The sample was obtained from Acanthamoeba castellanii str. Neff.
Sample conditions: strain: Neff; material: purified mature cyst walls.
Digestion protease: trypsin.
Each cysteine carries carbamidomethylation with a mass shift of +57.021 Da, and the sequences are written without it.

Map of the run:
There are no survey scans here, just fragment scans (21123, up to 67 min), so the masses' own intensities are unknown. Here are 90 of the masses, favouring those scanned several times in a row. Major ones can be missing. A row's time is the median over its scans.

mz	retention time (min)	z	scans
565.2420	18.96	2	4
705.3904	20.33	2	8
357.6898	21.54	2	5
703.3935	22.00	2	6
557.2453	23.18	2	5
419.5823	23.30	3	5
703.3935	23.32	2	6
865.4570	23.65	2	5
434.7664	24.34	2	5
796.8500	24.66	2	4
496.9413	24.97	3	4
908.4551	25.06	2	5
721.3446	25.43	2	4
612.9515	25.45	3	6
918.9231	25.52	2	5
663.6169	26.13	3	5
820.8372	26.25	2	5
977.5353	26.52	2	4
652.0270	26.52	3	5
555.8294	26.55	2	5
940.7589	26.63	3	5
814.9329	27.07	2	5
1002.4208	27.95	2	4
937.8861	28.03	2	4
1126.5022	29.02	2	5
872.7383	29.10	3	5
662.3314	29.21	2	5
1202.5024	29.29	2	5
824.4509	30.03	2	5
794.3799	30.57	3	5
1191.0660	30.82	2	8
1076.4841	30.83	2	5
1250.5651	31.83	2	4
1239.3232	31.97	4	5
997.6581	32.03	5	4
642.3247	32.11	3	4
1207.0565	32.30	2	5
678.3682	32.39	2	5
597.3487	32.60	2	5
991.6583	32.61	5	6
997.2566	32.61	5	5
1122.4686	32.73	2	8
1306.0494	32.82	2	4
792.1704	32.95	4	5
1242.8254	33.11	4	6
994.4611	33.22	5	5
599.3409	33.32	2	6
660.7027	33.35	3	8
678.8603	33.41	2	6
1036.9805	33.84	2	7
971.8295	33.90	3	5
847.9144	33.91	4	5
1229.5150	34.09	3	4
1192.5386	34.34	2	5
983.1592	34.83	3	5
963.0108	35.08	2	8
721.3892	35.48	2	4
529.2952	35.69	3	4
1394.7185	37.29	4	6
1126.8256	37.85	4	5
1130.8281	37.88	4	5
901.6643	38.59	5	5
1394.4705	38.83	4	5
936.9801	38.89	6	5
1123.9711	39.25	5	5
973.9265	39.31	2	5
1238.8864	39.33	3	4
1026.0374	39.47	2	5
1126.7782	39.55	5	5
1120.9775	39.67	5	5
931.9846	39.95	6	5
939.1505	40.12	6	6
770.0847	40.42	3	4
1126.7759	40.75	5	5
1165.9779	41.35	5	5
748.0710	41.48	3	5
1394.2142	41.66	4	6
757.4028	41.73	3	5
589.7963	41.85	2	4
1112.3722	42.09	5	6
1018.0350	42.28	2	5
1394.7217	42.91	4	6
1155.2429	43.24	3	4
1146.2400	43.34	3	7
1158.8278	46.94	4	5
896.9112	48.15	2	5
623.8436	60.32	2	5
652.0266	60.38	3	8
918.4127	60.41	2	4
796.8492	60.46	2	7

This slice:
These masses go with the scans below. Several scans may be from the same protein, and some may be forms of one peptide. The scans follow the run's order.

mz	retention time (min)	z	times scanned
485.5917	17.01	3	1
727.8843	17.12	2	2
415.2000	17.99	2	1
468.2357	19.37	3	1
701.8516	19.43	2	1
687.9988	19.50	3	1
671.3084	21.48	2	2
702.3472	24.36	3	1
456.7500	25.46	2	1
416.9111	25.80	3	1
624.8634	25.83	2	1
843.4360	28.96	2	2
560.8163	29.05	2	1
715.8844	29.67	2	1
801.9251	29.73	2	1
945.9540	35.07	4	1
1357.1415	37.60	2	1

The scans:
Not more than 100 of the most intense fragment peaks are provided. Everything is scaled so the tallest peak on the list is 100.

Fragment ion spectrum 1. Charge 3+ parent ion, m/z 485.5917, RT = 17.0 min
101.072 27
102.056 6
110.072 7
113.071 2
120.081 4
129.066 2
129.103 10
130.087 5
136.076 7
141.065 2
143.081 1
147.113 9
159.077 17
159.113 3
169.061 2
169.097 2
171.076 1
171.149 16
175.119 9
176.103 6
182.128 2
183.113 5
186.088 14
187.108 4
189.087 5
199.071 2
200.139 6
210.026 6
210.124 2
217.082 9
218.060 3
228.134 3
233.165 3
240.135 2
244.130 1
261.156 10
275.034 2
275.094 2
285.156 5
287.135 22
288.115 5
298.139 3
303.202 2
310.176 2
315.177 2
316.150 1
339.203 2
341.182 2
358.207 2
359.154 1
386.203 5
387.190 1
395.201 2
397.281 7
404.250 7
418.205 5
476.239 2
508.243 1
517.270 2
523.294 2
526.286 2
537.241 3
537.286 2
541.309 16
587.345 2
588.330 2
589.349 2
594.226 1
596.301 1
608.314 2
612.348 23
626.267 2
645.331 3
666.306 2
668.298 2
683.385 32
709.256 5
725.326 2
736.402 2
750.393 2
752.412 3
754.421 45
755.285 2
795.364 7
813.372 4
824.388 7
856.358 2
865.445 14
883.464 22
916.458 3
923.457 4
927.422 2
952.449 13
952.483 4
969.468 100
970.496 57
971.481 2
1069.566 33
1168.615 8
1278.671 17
Interpreted peaks:
* 147.113 = y1 +K
* 303.202 = y3 +GV
* 404.250 = y4 +T
* 541.309 = y5 +H
* 612.348 = y6 +A
* 683.385 = y7 +A
* 754.421 = y8 +A
* 883.464 = y9 +E
* 970.496 = y10 +S
* 1069.566 = y11 +V
* 159.077 = b2 +TG
* 287.135 = b3 +Q
* 386.203 = b4 +V
* 129.103 = y1-H2O
* 130.087 = y1-NH3
* 523.294 = y5-H2O
* 865.445 = y9-H2O
* 952.483 = y10-H2O
* 526.286 = y11-H2O++
* 1278.671 = y13-H2O
* 141.065 = b2-H2O
* 358.207 = a4
* 143.081 = int(AA)
* 159.113 = int(VS-CO)
* 169.097 = int(VS-H2O)
* 186.088 = int(GQ)
* 187.108 = int(VS)
* 189.087 = int(SE-CO)
* 199.071 = int(SE-H2O)
* 200.139 = int(QV-CO)
* 217.082 = int(SE)
* 228.134 = int(QV)
* 285.156 = int(GQV)
* 298.139 = int(VSE-H2O)
* 316.150 = int(VSE)
* 359.154 = int(SEAA)
* 387.190 = int(VSEA)
* 395.201 = int(HTGV)
* 101.072 = immonium Q
* 102.056 = immonium E
* 110.072 = immonium H
Possible identities: {"TGQVVSEAAAHTGVK": 0.99}

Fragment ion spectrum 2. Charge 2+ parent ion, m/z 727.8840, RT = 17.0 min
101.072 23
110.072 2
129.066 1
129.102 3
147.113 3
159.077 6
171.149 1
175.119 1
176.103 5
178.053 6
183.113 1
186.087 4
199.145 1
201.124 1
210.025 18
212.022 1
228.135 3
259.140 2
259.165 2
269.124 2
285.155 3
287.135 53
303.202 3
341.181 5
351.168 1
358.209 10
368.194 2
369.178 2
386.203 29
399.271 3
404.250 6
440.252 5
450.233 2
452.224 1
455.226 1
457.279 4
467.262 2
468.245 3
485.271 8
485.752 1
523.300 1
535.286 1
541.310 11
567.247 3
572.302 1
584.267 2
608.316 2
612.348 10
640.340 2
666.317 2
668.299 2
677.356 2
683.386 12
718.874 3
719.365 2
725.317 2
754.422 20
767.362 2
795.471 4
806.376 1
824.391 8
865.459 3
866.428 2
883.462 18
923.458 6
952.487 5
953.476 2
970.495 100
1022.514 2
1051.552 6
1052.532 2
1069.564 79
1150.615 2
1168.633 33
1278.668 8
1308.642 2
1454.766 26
The same neutral mass as scan 1, at another charge and at about the same time. Recurring here: scan 1's y4, y5, y6, y7, y8, y9, y10 and y11.
Interpreted peaks:
* 147.113 = y1 +K
* 303.202 = y3 +GV
* 404.250 = y4 +T
* 541.310 = y5 +H
* 612.348 = y6 +A
* 683.386 = y7 +A
* 754.422 = y8 +A
* 883.462 = y9 +E
* 970.495 = y10 +S
* 485.752 = y10++
* 1069.564 = y11 +V
* 535.286 = y11++
* 1168.633 = y12 +V
* 677.356 = y14++ +GQ
* 159.077 = b2 +TG
* 287.135 = b3 +Q
* 386.203 = b4 +V
* 485.271 = b5 +V
* 572.302 = b6 +S
* 1308.642 = b14
* 129.102 = y1-H2O
* 523.300 = y5-H2O
* 865.459 = y9-H2O
* 866.428 = y9-NH3
* 952.487 = y10-H2O
* 953.476 = y10-NH3
* 1051.552 = y11-H2O
* 1052.532 = y11-NH3
* 1150.615 = y12-H2O
* 1278.668 = y13-H2O
* 640.340 = y13-NH3++
* 269.124 = b3-H2O
* 368.194 = b4-H2O
* 369.178 = b4-NH3
* 467.262 = b5-H2O
* 468.245 = b5-NH3
* 259.140 = a3
* 358.209 = a4
* 457.279 = a5
* 718.874 = parent-H2O++
* 719.365 = parent-NH3++
* 1454.766 = parent
* 171.149 = int(VV-CO)
* 186.087 = int(GQ)
* 199.145 = int(VV)
* 228.135 = int(QV)
* 285.155 = int(GQV)
* 101.072 = immonium Q
* 110.072 = immonium H
Possible identities: {"TGQVVSEAAAHTGVK": 0.99}

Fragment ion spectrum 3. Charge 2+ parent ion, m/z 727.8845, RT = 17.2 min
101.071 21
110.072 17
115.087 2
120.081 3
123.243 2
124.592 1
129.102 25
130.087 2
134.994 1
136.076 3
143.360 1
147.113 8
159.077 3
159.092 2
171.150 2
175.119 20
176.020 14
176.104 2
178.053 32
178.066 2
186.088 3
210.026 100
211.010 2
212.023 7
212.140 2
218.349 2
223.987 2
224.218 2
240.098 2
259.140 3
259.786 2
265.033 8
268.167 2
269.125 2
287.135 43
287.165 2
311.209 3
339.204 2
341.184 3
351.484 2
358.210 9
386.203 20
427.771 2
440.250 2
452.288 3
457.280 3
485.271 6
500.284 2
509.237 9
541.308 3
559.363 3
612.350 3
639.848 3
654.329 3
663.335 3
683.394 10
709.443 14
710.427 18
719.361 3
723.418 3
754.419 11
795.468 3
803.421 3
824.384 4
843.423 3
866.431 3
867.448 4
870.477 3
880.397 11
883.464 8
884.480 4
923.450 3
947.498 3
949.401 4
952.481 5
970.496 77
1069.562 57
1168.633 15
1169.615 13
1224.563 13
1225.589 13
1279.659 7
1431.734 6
Same precursor as scan 2 and at about the same time. The peaks in common include scan 2's y1, y5, y6, y8, y9, y10, y11 and y12.
Interpreted peaks:
* 147.113 = y1 +K
* 541.308 = y5
* 612.350 = y6 +A
* 754.419 = y8 +AA
* 883.464 = y9 +E
* 970.496 = y10 +S
* 1069.562 = y11 +V
* 1168.633 = y12 +V
* 159.077 = b2 +TG
* 287.135 = b3 +Q
* 386.203 = b4 +V
* 485.271 = b5 +V
* 843.423 = b9
* 129.102 = y1-H2O
* 130.087 = y1-NH3
* 866.431 = y9-NH3
* 952.481 = y10-H2O
* 1279.659 = y13-NH3
* 639.848 = y13-H2O++
* 269.125 = b3-H2O
* 259.140 = a3
* 358.210 = a4
* 457.280 = a5
* 719.361 = parent-NH3++
* 186.088 = int(GQ)
* 101.071 = immonium Q
* 110.072 = immonium H
Possible identities: {"TGQVVSEAAAHTGVK": 0.99}

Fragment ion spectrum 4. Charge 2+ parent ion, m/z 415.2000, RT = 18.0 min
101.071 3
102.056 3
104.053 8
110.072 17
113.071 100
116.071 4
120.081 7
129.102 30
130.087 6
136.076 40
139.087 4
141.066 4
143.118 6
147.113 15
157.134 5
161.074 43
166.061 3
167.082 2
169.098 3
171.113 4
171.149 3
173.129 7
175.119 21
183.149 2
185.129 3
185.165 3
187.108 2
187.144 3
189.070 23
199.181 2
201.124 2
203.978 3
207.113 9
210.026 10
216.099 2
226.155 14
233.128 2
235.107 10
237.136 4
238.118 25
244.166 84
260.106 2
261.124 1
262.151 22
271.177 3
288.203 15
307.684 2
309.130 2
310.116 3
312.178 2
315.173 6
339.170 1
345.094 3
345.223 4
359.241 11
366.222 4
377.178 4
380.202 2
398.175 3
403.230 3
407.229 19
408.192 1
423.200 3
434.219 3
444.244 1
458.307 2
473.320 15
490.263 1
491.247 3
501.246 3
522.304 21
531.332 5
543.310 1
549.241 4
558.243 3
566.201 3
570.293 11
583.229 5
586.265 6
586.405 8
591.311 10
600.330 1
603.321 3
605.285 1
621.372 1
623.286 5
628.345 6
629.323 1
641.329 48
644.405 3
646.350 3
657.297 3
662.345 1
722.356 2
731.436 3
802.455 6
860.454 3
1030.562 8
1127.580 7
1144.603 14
Interpreted peaks:
* 147.113 = y1 +K
* 244.166 = y2 +P
* 407.229 = y3 +Y
* 570.293 = y4 +Y
* 641.329 = y5 +A
* 189.070 = b2 +GM
* 260.106 = b3 +A
* 129.102 = y1-H2O
* 130.087 = y1-NH3
* 226.155 = y2-H2O
* 161.074 = a2
* 104.053 = immonium M
* 136.076 = immonium Y
Possible identities: {"GMAYYPK": 0.98}

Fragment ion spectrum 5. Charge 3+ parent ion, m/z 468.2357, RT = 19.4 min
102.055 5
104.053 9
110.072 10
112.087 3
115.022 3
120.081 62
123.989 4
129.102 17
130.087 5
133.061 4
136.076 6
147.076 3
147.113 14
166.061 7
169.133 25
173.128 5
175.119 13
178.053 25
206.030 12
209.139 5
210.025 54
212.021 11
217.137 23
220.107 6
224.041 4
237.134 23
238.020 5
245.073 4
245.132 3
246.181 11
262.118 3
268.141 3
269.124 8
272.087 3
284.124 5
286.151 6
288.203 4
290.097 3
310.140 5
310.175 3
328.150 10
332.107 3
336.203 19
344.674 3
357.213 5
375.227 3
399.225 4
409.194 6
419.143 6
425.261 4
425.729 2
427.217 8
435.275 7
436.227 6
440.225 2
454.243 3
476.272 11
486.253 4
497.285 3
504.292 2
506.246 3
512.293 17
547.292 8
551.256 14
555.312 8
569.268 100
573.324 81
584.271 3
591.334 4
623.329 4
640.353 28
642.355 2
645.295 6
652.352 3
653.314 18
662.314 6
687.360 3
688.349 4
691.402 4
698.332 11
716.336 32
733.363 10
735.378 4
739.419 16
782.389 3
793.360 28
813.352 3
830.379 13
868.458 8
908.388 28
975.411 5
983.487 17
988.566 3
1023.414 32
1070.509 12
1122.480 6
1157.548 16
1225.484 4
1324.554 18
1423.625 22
Interpreted peaks:
* 147.113 = y1 +K
* 246.181 = y2 +V
* 375.227 = y3 +E
* 476.272 = y4 +T
* 573.324 = y5 +P
* 687.360 = y6 +N
* 286.151 = b2 +ER
* 454.243 = b4 +PA
* 569.268 = b5 +D
* 716.336 = b6 +F
* 830.379 = b7 +N
* 129.102 = y1-H2O
* 130.087 = y1-NH3
* 357.213 = y3-H2O
* 555.312 = y5-H2O
* 268.141 = b2-H2O
* 269.124 = b2-NH3
* 436.227 = b4-H2O
* 551.256 = b5-H2O
* 698.332 = b6-H2O
* 813.352 = b7-NH3
* 102.055 = a1
* 284.124 = int(PAD)
* 310.140 = int(PTE-H2O)
* 328.150 = int(PTE)
* 427.217 = int(PTEV)
* 440.225 = int(RPAD)
* 112.087 = immonium R-NH3
* 120.081 = immonium F
Possible identities: {"ERPADFNPTEVK": 0.99}

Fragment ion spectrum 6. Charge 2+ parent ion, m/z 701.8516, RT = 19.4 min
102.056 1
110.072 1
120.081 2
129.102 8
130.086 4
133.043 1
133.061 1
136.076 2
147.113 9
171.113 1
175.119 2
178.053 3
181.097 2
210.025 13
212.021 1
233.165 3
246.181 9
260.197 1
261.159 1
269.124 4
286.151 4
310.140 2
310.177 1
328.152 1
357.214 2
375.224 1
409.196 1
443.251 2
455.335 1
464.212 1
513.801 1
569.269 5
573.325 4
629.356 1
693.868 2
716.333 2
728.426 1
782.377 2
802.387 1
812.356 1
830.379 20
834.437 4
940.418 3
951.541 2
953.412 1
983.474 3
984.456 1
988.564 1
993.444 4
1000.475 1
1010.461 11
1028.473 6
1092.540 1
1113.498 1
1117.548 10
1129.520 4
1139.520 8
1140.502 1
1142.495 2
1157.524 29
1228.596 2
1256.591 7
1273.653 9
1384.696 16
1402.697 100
Same neutral mass as scan 5, at another charge and at about the same time. The peaks in common include that scan's b2, b5, b6, b7, y1, y2, y3 and y5.
Interpreted peaks:
* 147.113 = y1 +K
* 246.181 = y2 +V
* 375.224 = y3 +E
* 573.325 = y5 +PT
* 834.437 = y7 +FN
* 1117.548 = y10 +PAD
* 1273.653 = y11 +R
* 286.151 = b2 +ER
* 569.269 = b5 +PAD
* 716.333 = b6 +F
* 830.379 = b7 +N
* 1028.473 = b9 +PT
* 1157.524 = b10 +E
* 1256.591 = b11 +V
* 129.102 = y1-H2O
* 130.086 = y1-NH3
* 357.214 = y3-H2O
* 269.124 = b2-NH3
* 1010.461 = b9-H2O
* 1139.520 = b10-H2O
* 1140.502 = b10-NH3
* 102.056 = a1
* 802.387 = a7
* 1129.520 = a10
* 1228.596 = a11
* 1402.697 = parent
* 310.140 = int(PTE-H2O)
* 328.152 = int(PTE)
* 120.081 = immonium F
Possible identities: {"ERPADFNPTEVK": 0.99}

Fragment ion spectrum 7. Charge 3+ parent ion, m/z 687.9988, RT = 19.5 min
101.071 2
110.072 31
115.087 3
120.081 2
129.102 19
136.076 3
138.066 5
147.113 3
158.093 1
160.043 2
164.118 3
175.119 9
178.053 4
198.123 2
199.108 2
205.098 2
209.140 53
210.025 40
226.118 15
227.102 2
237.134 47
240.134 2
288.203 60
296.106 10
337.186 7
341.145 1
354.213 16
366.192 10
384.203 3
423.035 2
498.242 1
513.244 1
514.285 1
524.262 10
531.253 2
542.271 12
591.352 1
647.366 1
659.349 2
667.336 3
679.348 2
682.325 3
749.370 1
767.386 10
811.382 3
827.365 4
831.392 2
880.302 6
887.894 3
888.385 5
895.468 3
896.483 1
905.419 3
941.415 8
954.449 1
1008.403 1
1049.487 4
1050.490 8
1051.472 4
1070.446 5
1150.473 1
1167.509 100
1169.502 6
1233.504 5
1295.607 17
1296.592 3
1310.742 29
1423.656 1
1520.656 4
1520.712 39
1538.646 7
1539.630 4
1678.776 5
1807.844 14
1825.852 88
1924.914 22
Interpreted peaks:
* 175.119 = y1 +R
* 288.203 = y2 +I
* 667.336 = y5 +YTD
* 827.365 = y6 +C
* 941.415 = y7 +N
* 1070.446 = y8 +E
* 1167.509 = y9 +P
* 1295.607 = y10 +K
* 1423.656 = y11 +Q
* 1520.712 = y12 +P
* 811.382 = y13++ +T
* 1678.776 = y14 +G
* 1825.852 = y15 +F
* 1924.914 = y16 +V
* 237.134 = b2 +HV
* 384.203 = b3 +F
* 542.271 = b5 +GT
* 767.386 = b7 +PQ
* 895.468 = b8 +K
* 887.894 = b15++
* 158.093 = y1-NH3
* 1150.473 = y9-NH3
* 831.392 = y14-NH3++
* 1807.844 = y15-H2O
* 954.449 = y16-NH3++
* 366.192 = b3-H2O
* 524.262 = b5-H2O
* 749.370 = b7-H2O
* 209.140 = a2
* 682.325 = parent-NH3+++
* 198.123 = int(PQ-CO)
* 199.108 = int(TP)
* 205.098 = int(FG)
* 226.118 = int(PQ)
* 227.102 = int(PE)
* 341.145 = int(PEN)
* 354.213 = int(PQK)
* 101.071 = immonium Q
* 110.072 = immonium H
* 120.081 = immonium F
* 136.076 = immonium Y
Possible identities: {"HVFGTPQKPENCYTDIR": 0.99}

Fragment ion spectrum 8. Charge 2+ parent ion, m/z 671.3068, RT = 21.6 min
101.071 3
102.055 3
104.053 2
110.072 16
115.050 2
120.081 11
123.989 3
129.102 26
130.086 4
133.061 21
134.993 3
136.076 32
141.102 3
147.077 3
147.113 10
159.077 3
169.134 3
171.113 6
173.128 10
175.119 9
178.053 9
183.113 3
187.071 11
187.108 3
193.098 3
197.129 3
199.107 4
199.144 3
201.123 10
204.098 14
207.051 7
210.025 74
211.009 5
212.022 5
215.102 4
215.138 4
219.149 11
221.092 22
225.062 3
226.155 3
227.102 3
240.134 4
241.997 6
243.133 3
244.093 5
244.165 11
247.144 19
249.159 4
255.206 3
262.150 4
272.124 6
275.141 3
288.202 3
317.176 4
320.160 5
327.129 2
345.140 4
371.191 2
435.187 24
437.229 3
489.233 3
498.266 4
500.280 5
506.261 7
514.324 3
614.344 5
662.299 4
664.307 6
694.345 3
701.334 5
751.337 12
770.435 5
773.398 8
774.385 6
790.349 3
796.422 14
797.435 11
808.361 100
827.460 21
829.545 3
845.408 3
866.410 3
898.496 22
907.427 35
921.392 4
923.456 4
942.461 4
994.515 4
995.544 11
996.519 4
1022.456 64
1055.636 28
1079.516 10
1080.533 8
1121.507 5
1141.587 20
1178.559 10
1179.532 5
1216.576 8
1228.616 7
Interpreted peaks:
* 175.119 = y1 +R
* 262.150 = y2 +S
* 664.307 = y5 +CEI
* 751.337 = y6 +S
* 808.361 = y7 +G
* 907.427 = y8 +V
* 1022.456 = y9 +D
* 221.092 = b2 +YG
* 320.160 = b3 +V
* 435.187 = b4 +D
* 790.349 = y7-H2O
* 193.098 = a2
* 662.299 = parent-H2O++
* 272.124 = int(GVD)
* 371.191 = int(GVDV)
* 102.055 = immonium E
* 136.076 = immonium Y
Possible identities: {"YGVDVGSCEISR": 0.99}

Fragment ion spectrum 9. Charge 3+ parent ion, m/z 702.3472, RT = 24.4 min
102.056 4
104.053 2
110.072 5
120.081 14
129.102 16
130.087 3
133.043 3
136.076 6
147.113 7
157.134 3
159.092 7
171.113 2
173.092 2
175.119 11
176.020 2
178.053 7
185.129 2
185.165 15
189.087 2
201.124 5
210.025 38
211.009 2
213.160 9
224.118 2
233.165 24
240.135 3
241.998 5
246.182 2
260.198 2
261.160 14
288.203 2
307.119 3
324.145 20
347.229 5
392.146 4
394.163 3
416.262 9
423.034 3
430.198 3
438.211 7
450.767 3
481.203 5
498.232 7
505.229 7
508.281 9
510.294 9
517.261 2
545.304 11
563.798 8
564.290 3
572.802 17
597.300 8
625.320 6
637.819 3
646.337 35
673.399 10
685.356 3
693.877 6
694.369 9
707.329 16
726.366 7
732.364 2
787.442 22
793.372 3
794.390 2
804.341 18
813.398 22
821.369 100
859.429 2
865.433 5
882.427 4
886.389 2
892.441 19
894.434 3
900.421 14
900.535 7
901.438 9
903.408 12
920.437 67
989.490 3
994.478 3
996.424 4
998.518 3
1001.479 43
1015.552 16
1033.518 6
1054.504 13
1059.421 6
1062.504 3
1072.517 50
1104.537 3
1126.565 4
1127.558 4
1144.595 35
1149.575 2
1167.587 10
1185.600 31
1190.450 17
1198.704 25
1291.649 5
Interpreted peaks:
* 147.113 = y1 +K
* 246.182 = y2 +V
* 347.229 = y3 +T
* 510.294 = y4 +Y
* 625.320 = y5 +D
* 726.366 = y6 +T
* 813.398 = y7 +S
* 1001.479 = y9 +TS
* 1072.517 = y10 +A
* 1185.600 = y11 +L
* 324.145 = b2 +WH
* 707.329 = b6
* 821.369 = b7 +N
* 920.437 = b8 +V
* 1033.518 = b9 +L
* 517.261 = b9++
* 129.102 = y1-H2O
* 130.087 = y1-NH3
* 882.427 = y8-H2O
* 1054.504 = y10-H2O
* 1167.587 = y11-H2O
* 804.341 = b7-NH3
* 903.408 = b8-NH3
* 637.819 = b12-H2O++
* 793.372 = a7
* 892.441 = a8
* 157.134 = int(LA-CO)
* 173.092 = int(TA)
* 185.129 = int(LA)
* 185.165 = int(VL-CO)
* 189.087 = int(TS)
* 201.124 = int(TV)
* 213.160 = int(VL)
* 498.232 = int(PTANN)
* 597.300 = int(PTANNV)
* 110.072 = immonium H
* 136.076 = immonium Y
* 159.092 = immonium W
Possible identities: {"WHPTANNVLATSSTDYTVK": 0.99}

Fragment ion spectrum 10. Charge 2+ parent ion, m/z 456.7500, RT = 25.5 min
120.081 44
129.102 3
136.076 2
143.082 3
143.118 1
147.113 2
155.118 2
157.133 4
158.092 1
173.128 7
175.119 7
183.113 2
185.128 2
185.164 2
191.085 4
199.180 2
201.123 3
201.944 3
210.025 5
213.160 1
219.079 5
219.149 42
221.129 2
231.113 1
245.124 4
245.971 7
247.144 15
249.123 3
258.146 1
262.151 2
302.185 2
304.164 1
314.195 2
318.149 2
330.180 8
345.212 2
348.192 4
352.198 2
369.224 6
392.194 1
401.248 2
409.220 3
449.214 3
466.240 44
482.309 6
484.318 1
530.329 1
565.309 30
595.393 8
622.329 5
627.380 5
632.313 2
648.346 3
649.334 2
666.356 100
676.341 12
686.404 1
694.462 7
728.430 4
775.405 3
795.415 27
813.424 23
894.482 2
Interpreted peaks:
* 175.119 = y1 +R
* 262.151 = y2 +S
* 409.220 = y3 +F
* 466.240 = y4 +G
* 565.309 = y5 +V
* 666.356 = y6 +T
* 813.424 = y7 +F
* 247.144 = b2 +VF
* 348.192 = b3 +T
* 158.092 = y1-NH3
* 245.124 = y2-NH3
* 392.194 = y3-NH3
* 449.214 = y4-NH3
* 648.346 = y6-H2O
* 649.334 = y6-NH3
* 795.415 = y7-H2O
* 330.180 = b3-H2O
* 219.149 = a2
* 173.128 = int(TV-CO)
* 183.113 = int(TV-H2O)
* 201.123 = int(TV)
* 221.129 = int(FT-CO)
* 231.113 = int(FT-H2O)
* 249.123 = int(FT)
* 258.146 = int(TVG)
* 304.164 = int(VGF)
* 120.081 = immonium F
Possible identities: {"VFTVGFSR": 0.99}

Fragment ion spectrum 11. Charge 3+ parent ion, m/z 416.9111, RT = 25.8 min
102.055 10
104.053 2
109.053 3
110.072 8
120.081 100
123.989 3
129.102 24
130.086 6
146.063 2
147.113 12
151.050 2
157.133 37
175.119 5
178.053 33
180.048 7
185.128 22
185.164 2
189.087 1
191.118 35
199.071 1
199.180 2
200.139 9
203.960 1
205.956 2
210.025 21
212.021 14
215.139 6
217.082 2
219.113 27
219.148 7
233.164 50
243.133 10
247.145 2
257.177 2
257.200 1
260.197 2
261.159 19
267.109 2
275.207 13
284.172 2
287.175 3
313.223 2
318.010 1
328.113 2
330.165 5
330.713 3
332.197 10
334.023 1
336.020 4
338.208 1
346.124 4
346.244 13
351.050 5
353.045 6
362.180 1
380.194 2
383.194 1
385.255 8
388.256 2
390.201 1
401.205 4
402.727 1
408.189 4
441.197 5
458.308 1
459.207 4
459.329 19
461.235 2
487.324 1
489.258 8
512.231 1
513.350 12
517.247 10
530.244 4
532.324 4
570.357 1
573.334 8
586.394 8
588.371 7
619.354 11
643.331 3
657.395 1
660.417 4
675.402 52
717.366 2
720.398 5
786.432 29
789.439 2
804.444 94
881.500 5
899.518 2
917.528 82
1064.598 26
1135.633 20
Interpreted peaks:
* 147.113 = y1 +K
* 275.207 = y2 +K
* 346.244 = y3 +A
* 459.329 = y4 +L
* 588.371 = y5 +E
* 675.402 = y6 +S
* 338.208 = y6++
* 804.444 = y7 +E
* 402.727 = y7++
* 917.528 = y8 +L
* 1064.598 = y9 +F
* 1135.633 = y10 +A
* 185.128 = b2 +IA
* 332.197 = b3 +F
* 129.102 = y1-H2O
* 130.086 = y1-NH3
* 570.357 = y5-H2O
* 657.395 = y6-H2O
* 786.432 = y7-H2O
* 899.518 = y8-H2O
* 157.133 = a2
* 189.087 = int(ES-CO)
* 191.118 = int(AF-CO)
* 199.071 = int(ES-H2O)
* 200.139 = int(AK)
* 215.139 = int(LE-CO)
* 217.082 = int(ES)
* 219.113 = int(AF)
* 233.164 = int(FL-CO)
* 243.133 = int(LE)
* 261.159 = int(FL)
* 313.223 = int(LAK)
* 328.113 = int(ESE-H2O)
* 330.165 = int(LES)
* 346.124 = int(ESE)
* 390.201 = int(FLE)
* 401.205 = int(SELA)
* 459.207 = int(LESE)
* 102.055 = immonium E
* 120.081 = immonium F
Possible identities: {"IAFLESELAKK": 0.99}

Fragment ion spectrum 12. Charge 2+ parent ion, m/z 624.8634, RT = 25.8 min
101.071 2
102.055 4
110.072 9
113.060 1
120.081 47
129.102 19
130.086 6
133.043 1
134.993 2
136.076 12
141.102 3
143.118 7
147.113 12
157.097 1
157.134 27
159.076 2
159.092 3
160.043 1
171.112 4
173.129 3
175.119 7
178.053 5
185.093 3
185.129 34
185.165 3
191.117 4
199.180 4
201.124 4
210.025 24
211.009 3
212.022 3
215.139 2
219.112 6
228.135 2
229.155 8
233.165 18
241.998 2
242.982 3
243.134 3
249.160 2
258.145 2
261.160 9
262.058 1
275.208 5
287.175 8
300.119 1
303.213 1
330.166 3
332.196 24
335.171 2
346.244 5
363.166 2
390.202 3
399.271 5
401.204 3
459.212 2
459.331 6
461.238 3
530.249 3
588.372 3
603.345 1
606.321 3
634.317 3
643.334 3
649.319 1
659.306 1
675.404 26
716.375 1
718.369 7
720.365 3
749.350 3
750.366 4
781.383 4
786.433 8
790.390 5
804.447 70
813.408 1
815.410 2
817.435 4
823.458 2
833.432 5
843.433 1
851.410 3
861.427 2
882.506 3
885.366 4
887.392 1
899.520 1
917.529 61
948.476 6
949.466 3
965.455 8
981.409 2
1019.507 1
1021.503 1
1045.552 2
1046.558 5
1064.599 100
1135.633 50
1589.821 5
Same neutral mass as scan 11, at another charge and at about the same time. Shared peaks include that scan's y3, y4, y5, y6, y7, y8, y9 and y10.
Interpreted peaks:
* 147.113 = y1 +K
* 275.208 = y2 +K
* 346.244 = y3 +A
* 459.331 = y4 +L
* 588.372 = y5 +E
* 675.404 = y6 +S
* 804.447 = y7 +E
* 917.529 = y8 +L
* 1064.599 = y9 +F
* 1135.633 = y10 +A
* 185.129 = b2 +IA
* 332.196 = b3 +F
* 129.102 = y1-H2O
* 130.086 = y1-NH3
* 786.433 = y7-H2O
* 899.520 = y8-H2O
* 157.134 = a2
* 191.117 = int(AF-CO)
* 215.139 = int(LE-CO)
* 219.112 = int(AF)
* 233.165 = int(FL-CO)
* 243.134 = int(LE)
* 261.160 = int(FL)
* 330.166 = int(LES)
* 390.202 = int(FLE)
* 401.204 = int(SELA)
* 459.212 = int(LESE)
* 461.238 = int(AFLE)
* 102.055 = immonium E
* 120.081 = immonium F
Possible identities: {"IAFLESELAKK": 0.99}

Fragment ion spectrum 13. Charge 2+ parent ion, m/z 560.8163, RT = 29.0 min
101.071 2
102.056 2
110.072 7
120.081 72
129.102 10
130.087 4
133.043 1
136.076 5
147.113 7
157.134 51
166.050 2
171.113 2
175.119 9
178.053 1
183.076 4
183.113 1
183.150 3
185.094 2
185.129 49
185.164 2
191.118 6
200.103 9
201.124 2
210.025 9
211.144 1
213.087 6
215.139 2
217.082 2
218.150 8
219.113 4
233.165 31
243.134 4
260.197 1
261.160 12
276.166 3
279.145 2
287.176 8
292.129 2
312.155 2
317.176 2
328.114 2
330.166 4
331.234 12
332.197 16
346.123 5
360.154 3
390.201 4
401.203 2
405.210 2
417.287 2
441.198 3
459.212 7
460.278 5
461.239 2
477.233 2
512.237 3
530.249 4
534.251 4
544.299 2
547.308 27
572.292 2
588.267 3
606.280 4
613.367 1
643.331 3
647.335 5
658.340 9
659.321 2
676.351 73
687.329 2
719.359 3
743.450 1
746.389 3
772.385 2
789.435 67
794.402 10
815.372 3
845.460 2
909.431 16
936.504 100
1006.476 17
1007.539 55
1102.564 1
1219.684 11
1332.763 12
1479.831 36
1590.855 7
Compared with scan 11, the neutral mass is about 128.09 Da lighter. Recurring here: that scan's b2, b3 and y1. Moved by the same mass: scan 11's y3 to 218.150 (y2 here), y4 to 331.234 (y3 here), y5 to 460.278 (y4 here), y6 to 547.308 (y5 here), y7 to 676.351 (y6 here).
Interpreted peaks:
* 147.113 = y1 +K
* 218.150 = y2 +A
* 331.234 = y3 +L
* 460.278 = y4 +E
* 547.308 = y5 +S
* 676.351 = y6 +E
* 789.435 = y7 +L
* 936.504 = y8 +F
* 1007.539 = y9 +A
* 185.129 = b2 +IA
* 332.197 = b3 +F
* 129.102 = y1-H2O
* 130.087 = y1-NH3
* 201.124 = y2-NH3
* 658.340 = y6-H2O
* 659.321 = y6-NH3
* 330.166 = y6-NH3++
* 772.385 = b7-H2O
* 157.134 = a2
* 191.118 = int(AF-CO)
* 215.139 = int(LE-CO)
* 217.082 = int(ES)
* 219.113 = int(AF)
* 233.165 = int(FL-CO)
* 243.134 = int(LE)
* 261.160 = int(FL)
* 328.114 = int(ESE-H2O)
* 346.123 = int(ESE)
* 390.201 = int(FLE)
* 401.203 = int(SELA)
* 459.212 = int(LESE)
* 461.239 = int(AFLE)
* 477.233 = int(FLES)
* 102.056 = immonium E
* 120.081 = immonium F
Possible identities: {"IAFLESELAK": 0.99}

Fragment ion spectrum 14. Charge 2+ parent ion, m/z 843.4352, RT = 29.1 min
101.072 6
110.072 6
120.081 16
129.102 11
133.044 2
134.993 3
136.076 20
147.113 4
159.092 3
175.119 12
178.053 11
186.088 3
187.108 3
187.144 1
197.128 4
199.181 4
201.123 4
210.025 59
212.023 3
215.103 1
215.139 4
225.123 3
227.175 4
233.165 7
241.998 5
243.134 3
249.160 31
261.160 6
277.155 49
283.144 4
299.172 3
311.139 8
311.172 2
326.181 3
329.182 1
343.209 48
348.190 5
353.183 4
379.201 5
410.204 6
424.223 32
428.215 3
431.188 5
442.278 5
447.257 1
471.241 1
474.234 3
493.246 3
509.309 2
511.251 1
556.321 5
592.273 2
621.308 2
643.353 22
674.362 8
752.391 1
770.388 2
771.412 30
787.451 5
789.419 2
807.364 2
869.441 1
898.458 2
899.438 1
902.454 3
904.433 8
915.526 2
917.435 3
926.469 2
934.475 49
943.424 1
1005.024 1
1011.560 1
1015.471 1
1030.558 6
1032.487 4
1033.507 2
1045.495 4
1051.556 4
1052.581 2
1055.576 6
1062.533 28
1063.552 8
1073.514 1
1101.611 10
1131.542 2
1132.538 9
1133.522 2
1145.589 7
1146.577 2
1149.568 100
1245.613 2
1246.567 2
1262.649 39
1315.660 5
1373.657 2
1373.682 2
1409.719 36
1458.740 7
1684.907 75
Interpreted peaks:
* 175.119 = y1 +R
* 343.209 = y3 +PA
* 442.278 = y4 +V
* 556.321 = y5 +N
* 643.353 = y6 +S
* 771.412 = y7 +Q
* 934.475 = y8 +Y
* 1062.533 = y9 +Q
* 1149.568 = y10 +S
* 1262.649 = y11 +L
* 1409.719 = y12 +F
* 277.155 = b2 +IY
* 424.223 = b3 +F
* 326.181 = y3-NH3
* 1132.538 = y10-NH3
* 1245.613 = y11-NH3
* 249.160 = a2
* 197.128 = int(VP)
* 201.123 = int(LS)
* 233.165 = int(FL-CO)
* 261.160 = int(FL)
* 283.144 = int(YF-CO)
* 311.139 = int(YF)
* 311.172 = int(NVP)
* 329.182 = int(LSQ)
* 348.190 = int(FLS)
* 101.072 = immonium Q
* 120.081 = immonium F
* 136.076 = immonium Y
Possible identities: {"IYFLSQYQSNVPAR": 0.99}

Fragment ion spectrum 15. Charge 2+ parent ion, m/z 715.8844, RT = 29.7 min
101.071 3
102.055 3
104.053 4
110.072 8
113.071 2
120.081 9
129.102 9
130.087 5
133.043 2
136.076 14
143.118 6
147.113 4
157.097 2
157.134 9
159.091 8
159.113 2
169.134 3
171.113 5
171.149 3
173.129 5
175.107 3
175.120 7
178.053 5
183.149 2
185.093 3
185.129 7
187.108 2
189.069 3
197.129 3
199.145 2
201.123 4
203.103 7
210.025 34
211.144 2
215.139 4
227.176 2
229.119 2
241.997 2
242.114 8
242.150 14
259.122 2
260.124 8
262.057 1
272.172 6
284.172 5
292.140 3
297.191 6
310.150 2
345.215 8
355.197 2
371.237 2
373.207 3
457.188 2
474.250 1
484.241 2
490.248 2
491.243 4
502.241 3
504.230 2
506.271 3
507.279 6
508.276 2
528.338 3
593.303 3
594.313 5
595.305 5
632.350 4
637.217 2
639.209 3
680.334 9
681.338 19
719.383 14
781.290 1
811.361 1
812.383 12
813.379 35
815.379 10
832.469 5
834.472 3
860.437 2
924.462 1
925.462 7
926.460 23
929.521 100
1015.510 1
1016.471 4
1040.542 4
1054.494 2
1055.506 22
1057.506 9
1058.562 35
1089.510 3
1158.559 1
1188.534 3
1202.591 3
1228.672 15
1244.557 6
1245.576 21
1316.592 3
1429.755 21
Interpreted peaks:
* 175.120 = y1 +R
* 272.172 = y2 +P
* 371.237 = y3 +V
* 632.350 = y5 +FN
* 719.383 = y6 +S
* 832.469 = y7 +I
* 929.521 = y8 +P
* 1058.562 = y9 +E
* 1228.672 = y11 +GI
* 203.103 = b2 +TT
* 260.124 = b3 +G
* 373.207 = b4 +I
* 1040.542 = y9-H2O
* 185.093 = b2-H2O
* 242.114 = b3-H2O
* 355.197 = b4-H2O
* 484.241 = b5-H2O
* 175.107 = a2
* 345.215 = a4
* 102.055 = immonium E
* 120.081 = immonium F
Possible identities: {"TTGIEPISFNVPR": 0.99}

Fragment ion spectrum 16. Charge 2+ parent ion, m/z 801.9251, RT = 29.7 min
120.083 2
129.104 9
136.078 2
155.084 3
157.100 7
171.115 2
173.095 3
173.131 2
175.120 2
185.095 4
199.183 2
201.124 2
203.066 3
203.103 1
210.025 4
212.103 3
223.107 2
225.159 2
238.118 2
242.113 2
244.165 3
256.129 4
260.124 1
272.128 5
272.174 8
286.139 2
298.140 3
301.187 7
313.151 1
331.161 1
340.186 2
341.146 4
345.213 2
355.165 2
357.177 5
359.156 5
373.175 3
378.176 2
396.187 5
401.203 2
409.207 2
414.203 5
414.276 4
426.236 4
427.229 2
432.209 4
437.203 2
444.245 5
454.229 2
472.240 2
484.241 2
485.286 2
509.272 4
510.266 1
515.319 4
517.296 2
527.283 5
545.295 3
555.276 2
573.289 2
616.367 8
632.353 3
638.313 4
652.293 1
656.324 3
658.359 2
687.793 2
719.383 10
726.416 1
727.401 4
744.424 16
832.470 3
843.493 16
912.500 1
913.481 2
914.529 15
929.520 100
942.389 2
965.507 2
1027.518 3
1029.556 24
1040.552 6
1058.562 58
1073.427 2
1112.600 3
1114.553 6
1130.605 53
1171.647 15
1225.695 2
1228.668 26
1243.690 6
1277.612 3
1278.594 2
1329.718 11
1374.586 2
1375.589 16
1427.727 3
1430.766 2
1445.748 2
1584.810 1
Relative to scan 15, the neutral mass is about 172.08 Da heavier. The peaks in common include that scan's y1, y2, y5, y6, y7, y8, y9 and y11. Shifted by that mass: that scan's b3 to 432.209 (b5 here), b4 to 545.295 (b6 here).
Interpreted peaks:
* 175.120 = y1 +R
* 272.174 = y2 +P
* 485.286 = y4 +NV
* 632.353 = y5 +F
* 719.383 = y6 +S
* 832.470 = y7 +I
* 929.520 = y8 +P
* 1058.562 = y9 +E
* 1171.647 = y10 +I
* 1228.668 = y11 +G
* 1329.718 = y12 +T
* 1430.766 = y13 +T
* 173.095 = b2 +AT
* 432.209 = b5 +TTG
* 545.295 = b6 +I
* 912.500 = y8-NH3
* 1040.552 = y9-H2O
* 155.084 = b2-H2O
* 256.129 = b3-H2O
* 357.177 = b4-H2O
* 414.203 = b5-H2O
* 527.283 = b6-H2O
* 656.324 = b7-H2O
* 517.296 = a6
* 201.124 = int(IS)
* 203.103 = int(TT)
* 242.113 = int(TTG-H2O)
* 260.124 = int(TTG)
* 340.186 = int(IEP)
* 401.203 = int(TGIE)
* 658.359 = int(PISFNV)
* 120.083 = immonium F
Possible identities: {"ATTTGIEPISFNVPR": 0.99}
Likely interfering peptide: GVDSLTDAVQTTLGPK (2+, m/z 801.42): y2 244.165, y3 301.187, b4 359.156, b5 472.240, y5 515.319, b6 573.289, y6 616.367, y7 744.424, y8 843.493, y9 914.529, y10 1029.556, y11 1130.605, y12 1243.690, y14 1445.748

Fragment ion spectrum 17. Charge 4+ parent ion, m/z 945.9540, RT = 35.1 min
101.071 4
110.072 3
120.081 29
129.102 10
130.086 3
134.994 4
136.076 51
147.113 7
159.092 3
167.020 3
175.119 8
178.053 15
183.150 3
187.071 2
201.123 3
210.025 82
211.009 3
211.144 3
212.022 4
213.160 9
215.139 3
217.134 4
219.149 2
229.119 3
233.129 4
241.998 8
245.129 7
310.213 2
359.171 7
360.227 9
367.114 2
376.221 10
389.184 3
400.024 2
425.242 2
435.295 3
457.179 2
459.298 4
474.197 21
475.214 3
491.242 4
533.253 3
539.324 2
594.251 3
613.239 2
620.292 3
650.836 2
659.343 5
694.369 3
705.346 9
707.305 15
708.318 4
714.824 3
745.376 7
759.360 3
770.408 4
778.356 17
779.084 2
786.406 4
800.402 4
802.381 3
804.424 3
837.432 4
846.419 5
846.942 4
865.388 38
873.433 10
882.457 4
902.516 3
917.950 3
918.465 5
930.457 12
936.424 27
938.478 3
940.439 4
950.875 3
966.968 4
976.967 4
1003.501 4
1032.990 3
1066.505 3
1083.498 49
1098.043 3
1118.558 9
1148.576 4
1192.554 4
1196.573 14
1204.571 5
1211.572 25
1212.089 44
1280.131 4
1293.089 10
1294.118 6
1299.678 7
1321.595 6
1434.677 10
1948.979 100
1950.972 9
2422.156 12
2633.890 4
Interpreted peaks:
* 147.113 = y1 +K
* 376.221 = y4 +GTA
* 491.242 = y5 +D
* 620.292 = y6 +E
* 778.356 = y8 +AS
* 865.388 = y9 +S
* 936.424 = y10 +A
* 1083.498 = y11 +F
* 1196.573 = y12 +L
* 187.071 = b2 +AD
* 659.343 = b6
* 940.439 = b9 +SGH
* 882.457 = b17++
* 1948.979 = b19 +AN
* 2422.156 = b23
* 1211.572 = b23++
* 129.102 = y1-H2O
* 130.086 = y1-NH3
* 201.123 = y2-NH3
* 533.253 = y11-H2O++
* 873.433 = b17-H2O++
* 183.150 = int(PL-CO)
* 211.144 = int(PL)
* 213.160 = int(LV)
* 217.134 = int(PF-CO)
* 229.119 = int(LD)
* 245.129 = int(PF)
* 310.213 = int(PLV)
* 359.171 = int(NPF)
* 425.242 = int(PVLD)
* 474.197 = int(PFND)
* 110.072 = immonium H
* 120.081 = immonium F
* 136.076 = immonium Y
Possible identities: {"ADYPLVSGHKGPVLDVDANPFNDYLFASASEDGTAK": 0.90}

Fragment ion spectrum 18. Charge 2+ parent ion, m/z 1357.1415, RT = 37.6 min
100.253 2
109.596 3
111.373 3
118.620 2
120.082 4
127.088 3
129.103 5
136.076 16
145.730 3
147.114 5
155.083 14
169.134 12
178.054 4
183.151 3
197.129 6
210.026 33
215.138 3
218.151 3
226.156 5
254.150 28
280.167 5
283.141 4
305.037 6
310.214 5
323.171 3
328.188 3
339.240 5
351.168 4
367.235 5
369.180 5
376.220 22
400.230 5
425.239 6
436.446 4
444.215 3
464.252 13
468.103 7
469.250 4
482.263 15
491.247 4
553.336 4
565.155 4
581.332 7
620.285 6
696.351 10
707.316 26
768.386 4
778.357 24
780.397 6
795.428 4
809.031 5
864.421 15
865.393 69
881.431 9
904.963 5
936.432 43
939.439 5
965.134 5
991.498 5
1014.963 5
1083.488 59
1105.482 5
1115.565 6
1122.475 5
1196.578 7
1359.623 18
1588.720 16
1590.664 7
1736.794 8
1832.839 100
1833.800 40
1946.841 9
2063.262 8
Relative to scan 17, the neutral mass is about 1067.52 Da lighter. Recurring here: that scan's y4, y5, y6, y8, y9, y10, y11 and y12.
Interpreted peaks:
* 147.114 = y1 +K
* 218.151 = y2 +A
* 376.220 = y4 +GT
* 491.247 = y5 +D
* 620.285 = y6 +E
* 707.316 = y7 +S
* 778.357 = y8 +A
* 865.393 = y9 +S
* 936.432 = y10 +A
* 1083.488 = y11 +F
* 1196.578 = y12 +L
* 1359.623 = y13 +Y
* 1588.720 = y15 +ND
* 1832.839 = y17 +PF
* 155.083 = b2 +GP
* 254.150 = b3 +V
* 367.235 = b4 +L
* 482.263 = b5 +D
* 581.332 = b6 +V
* 696.351 = b7 +D
* 881.431 = b9 +AN
* 129.103 = y1-H2O
* 464.252 = b5-H2O
* 864.421 = b9-NH3
* 127.088 = a2
* 226.156 = a3
* 339.240 = a4
* 553.336 = a6
* 169.134 = int(PV-CO)
* 197.129 = int(PV)
* 283.141 = int(ANP)
* 310.214 = int(PVL)
* 328.188 = int(VLD)
* 425.239 = int(PVLD)
* 120.082 = immonium F
* 136.076 = immonium Y
Possible identities: {"GPVLDVDANPFNDYLFASASEDGTAK": 0.99}

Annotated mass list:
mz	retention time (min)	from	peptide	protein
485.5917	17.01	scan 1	TGQVVSEAAAHTGVK	Coronin (L8GFZ9)
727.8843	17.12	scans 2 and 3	TGQVVSEAAAHTGVK	Coronin (L8GFZ9)
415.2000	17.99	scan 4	GMAYYPK	Coronin (L8GFZ9)
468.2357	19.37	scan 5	ERPADFNPTEVK	Coronin (L8GFZ9)
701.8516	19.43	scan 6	ERPADFNPTEVK	Coronin (L8GFZ9)
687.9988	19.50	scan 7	HVFGTPQKPENCYTDIR	Coronin (L8GFZ9)
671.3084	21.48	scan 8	YGVDVGSCEISR	Coronin (L8GFZ9)
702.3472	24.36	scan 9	WHPTANNVLATSSTDYTVK	Coronin (L8GFZ9)
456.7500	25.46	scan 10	VFTVGFSR	Coronin (L8GFZ9)
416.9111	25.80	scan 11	IAFLESELAKK	Coronin (L8GFZ9)
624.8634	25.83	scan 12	IAFLESELAKK	Coronin (L8GFZ9)
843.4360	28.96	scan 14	IYFLSQYQSNVPAR	Coronin (L8GFZ9)
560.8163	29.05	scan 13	IAFLESELAK	Coronin (L8GFZ9)
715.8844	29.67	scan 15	TTGIEPISFNVPR	Coronin (L8GFZ9)
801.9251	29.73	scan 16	ATTTGIEPISFNVPR	Coronin (L8GFZ9)
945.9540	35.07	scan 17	ADYPLVSGHKGPVLDVDANPFNDYLFASASEDGTAK	Coronin (L8GFZ9)
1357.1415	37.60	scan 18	GPVLDVDANPFNDYLFASASEDGTAK	Coronin (L8GFZ9)

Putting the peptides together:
- Scans 1, 2, 3, 4, 5, 6, 7, 8, 9, 10, 11, 12, 13, 14, 15, 16, 17 and 18: 14 peptides of Coronin (ACA1_260020, L8GFZ9). These scans cover residues 12-28, 71-106, 138-156, 204-218, 231-238, 301-333, 337-351, 399-410 and 434-444 of its 453 residues.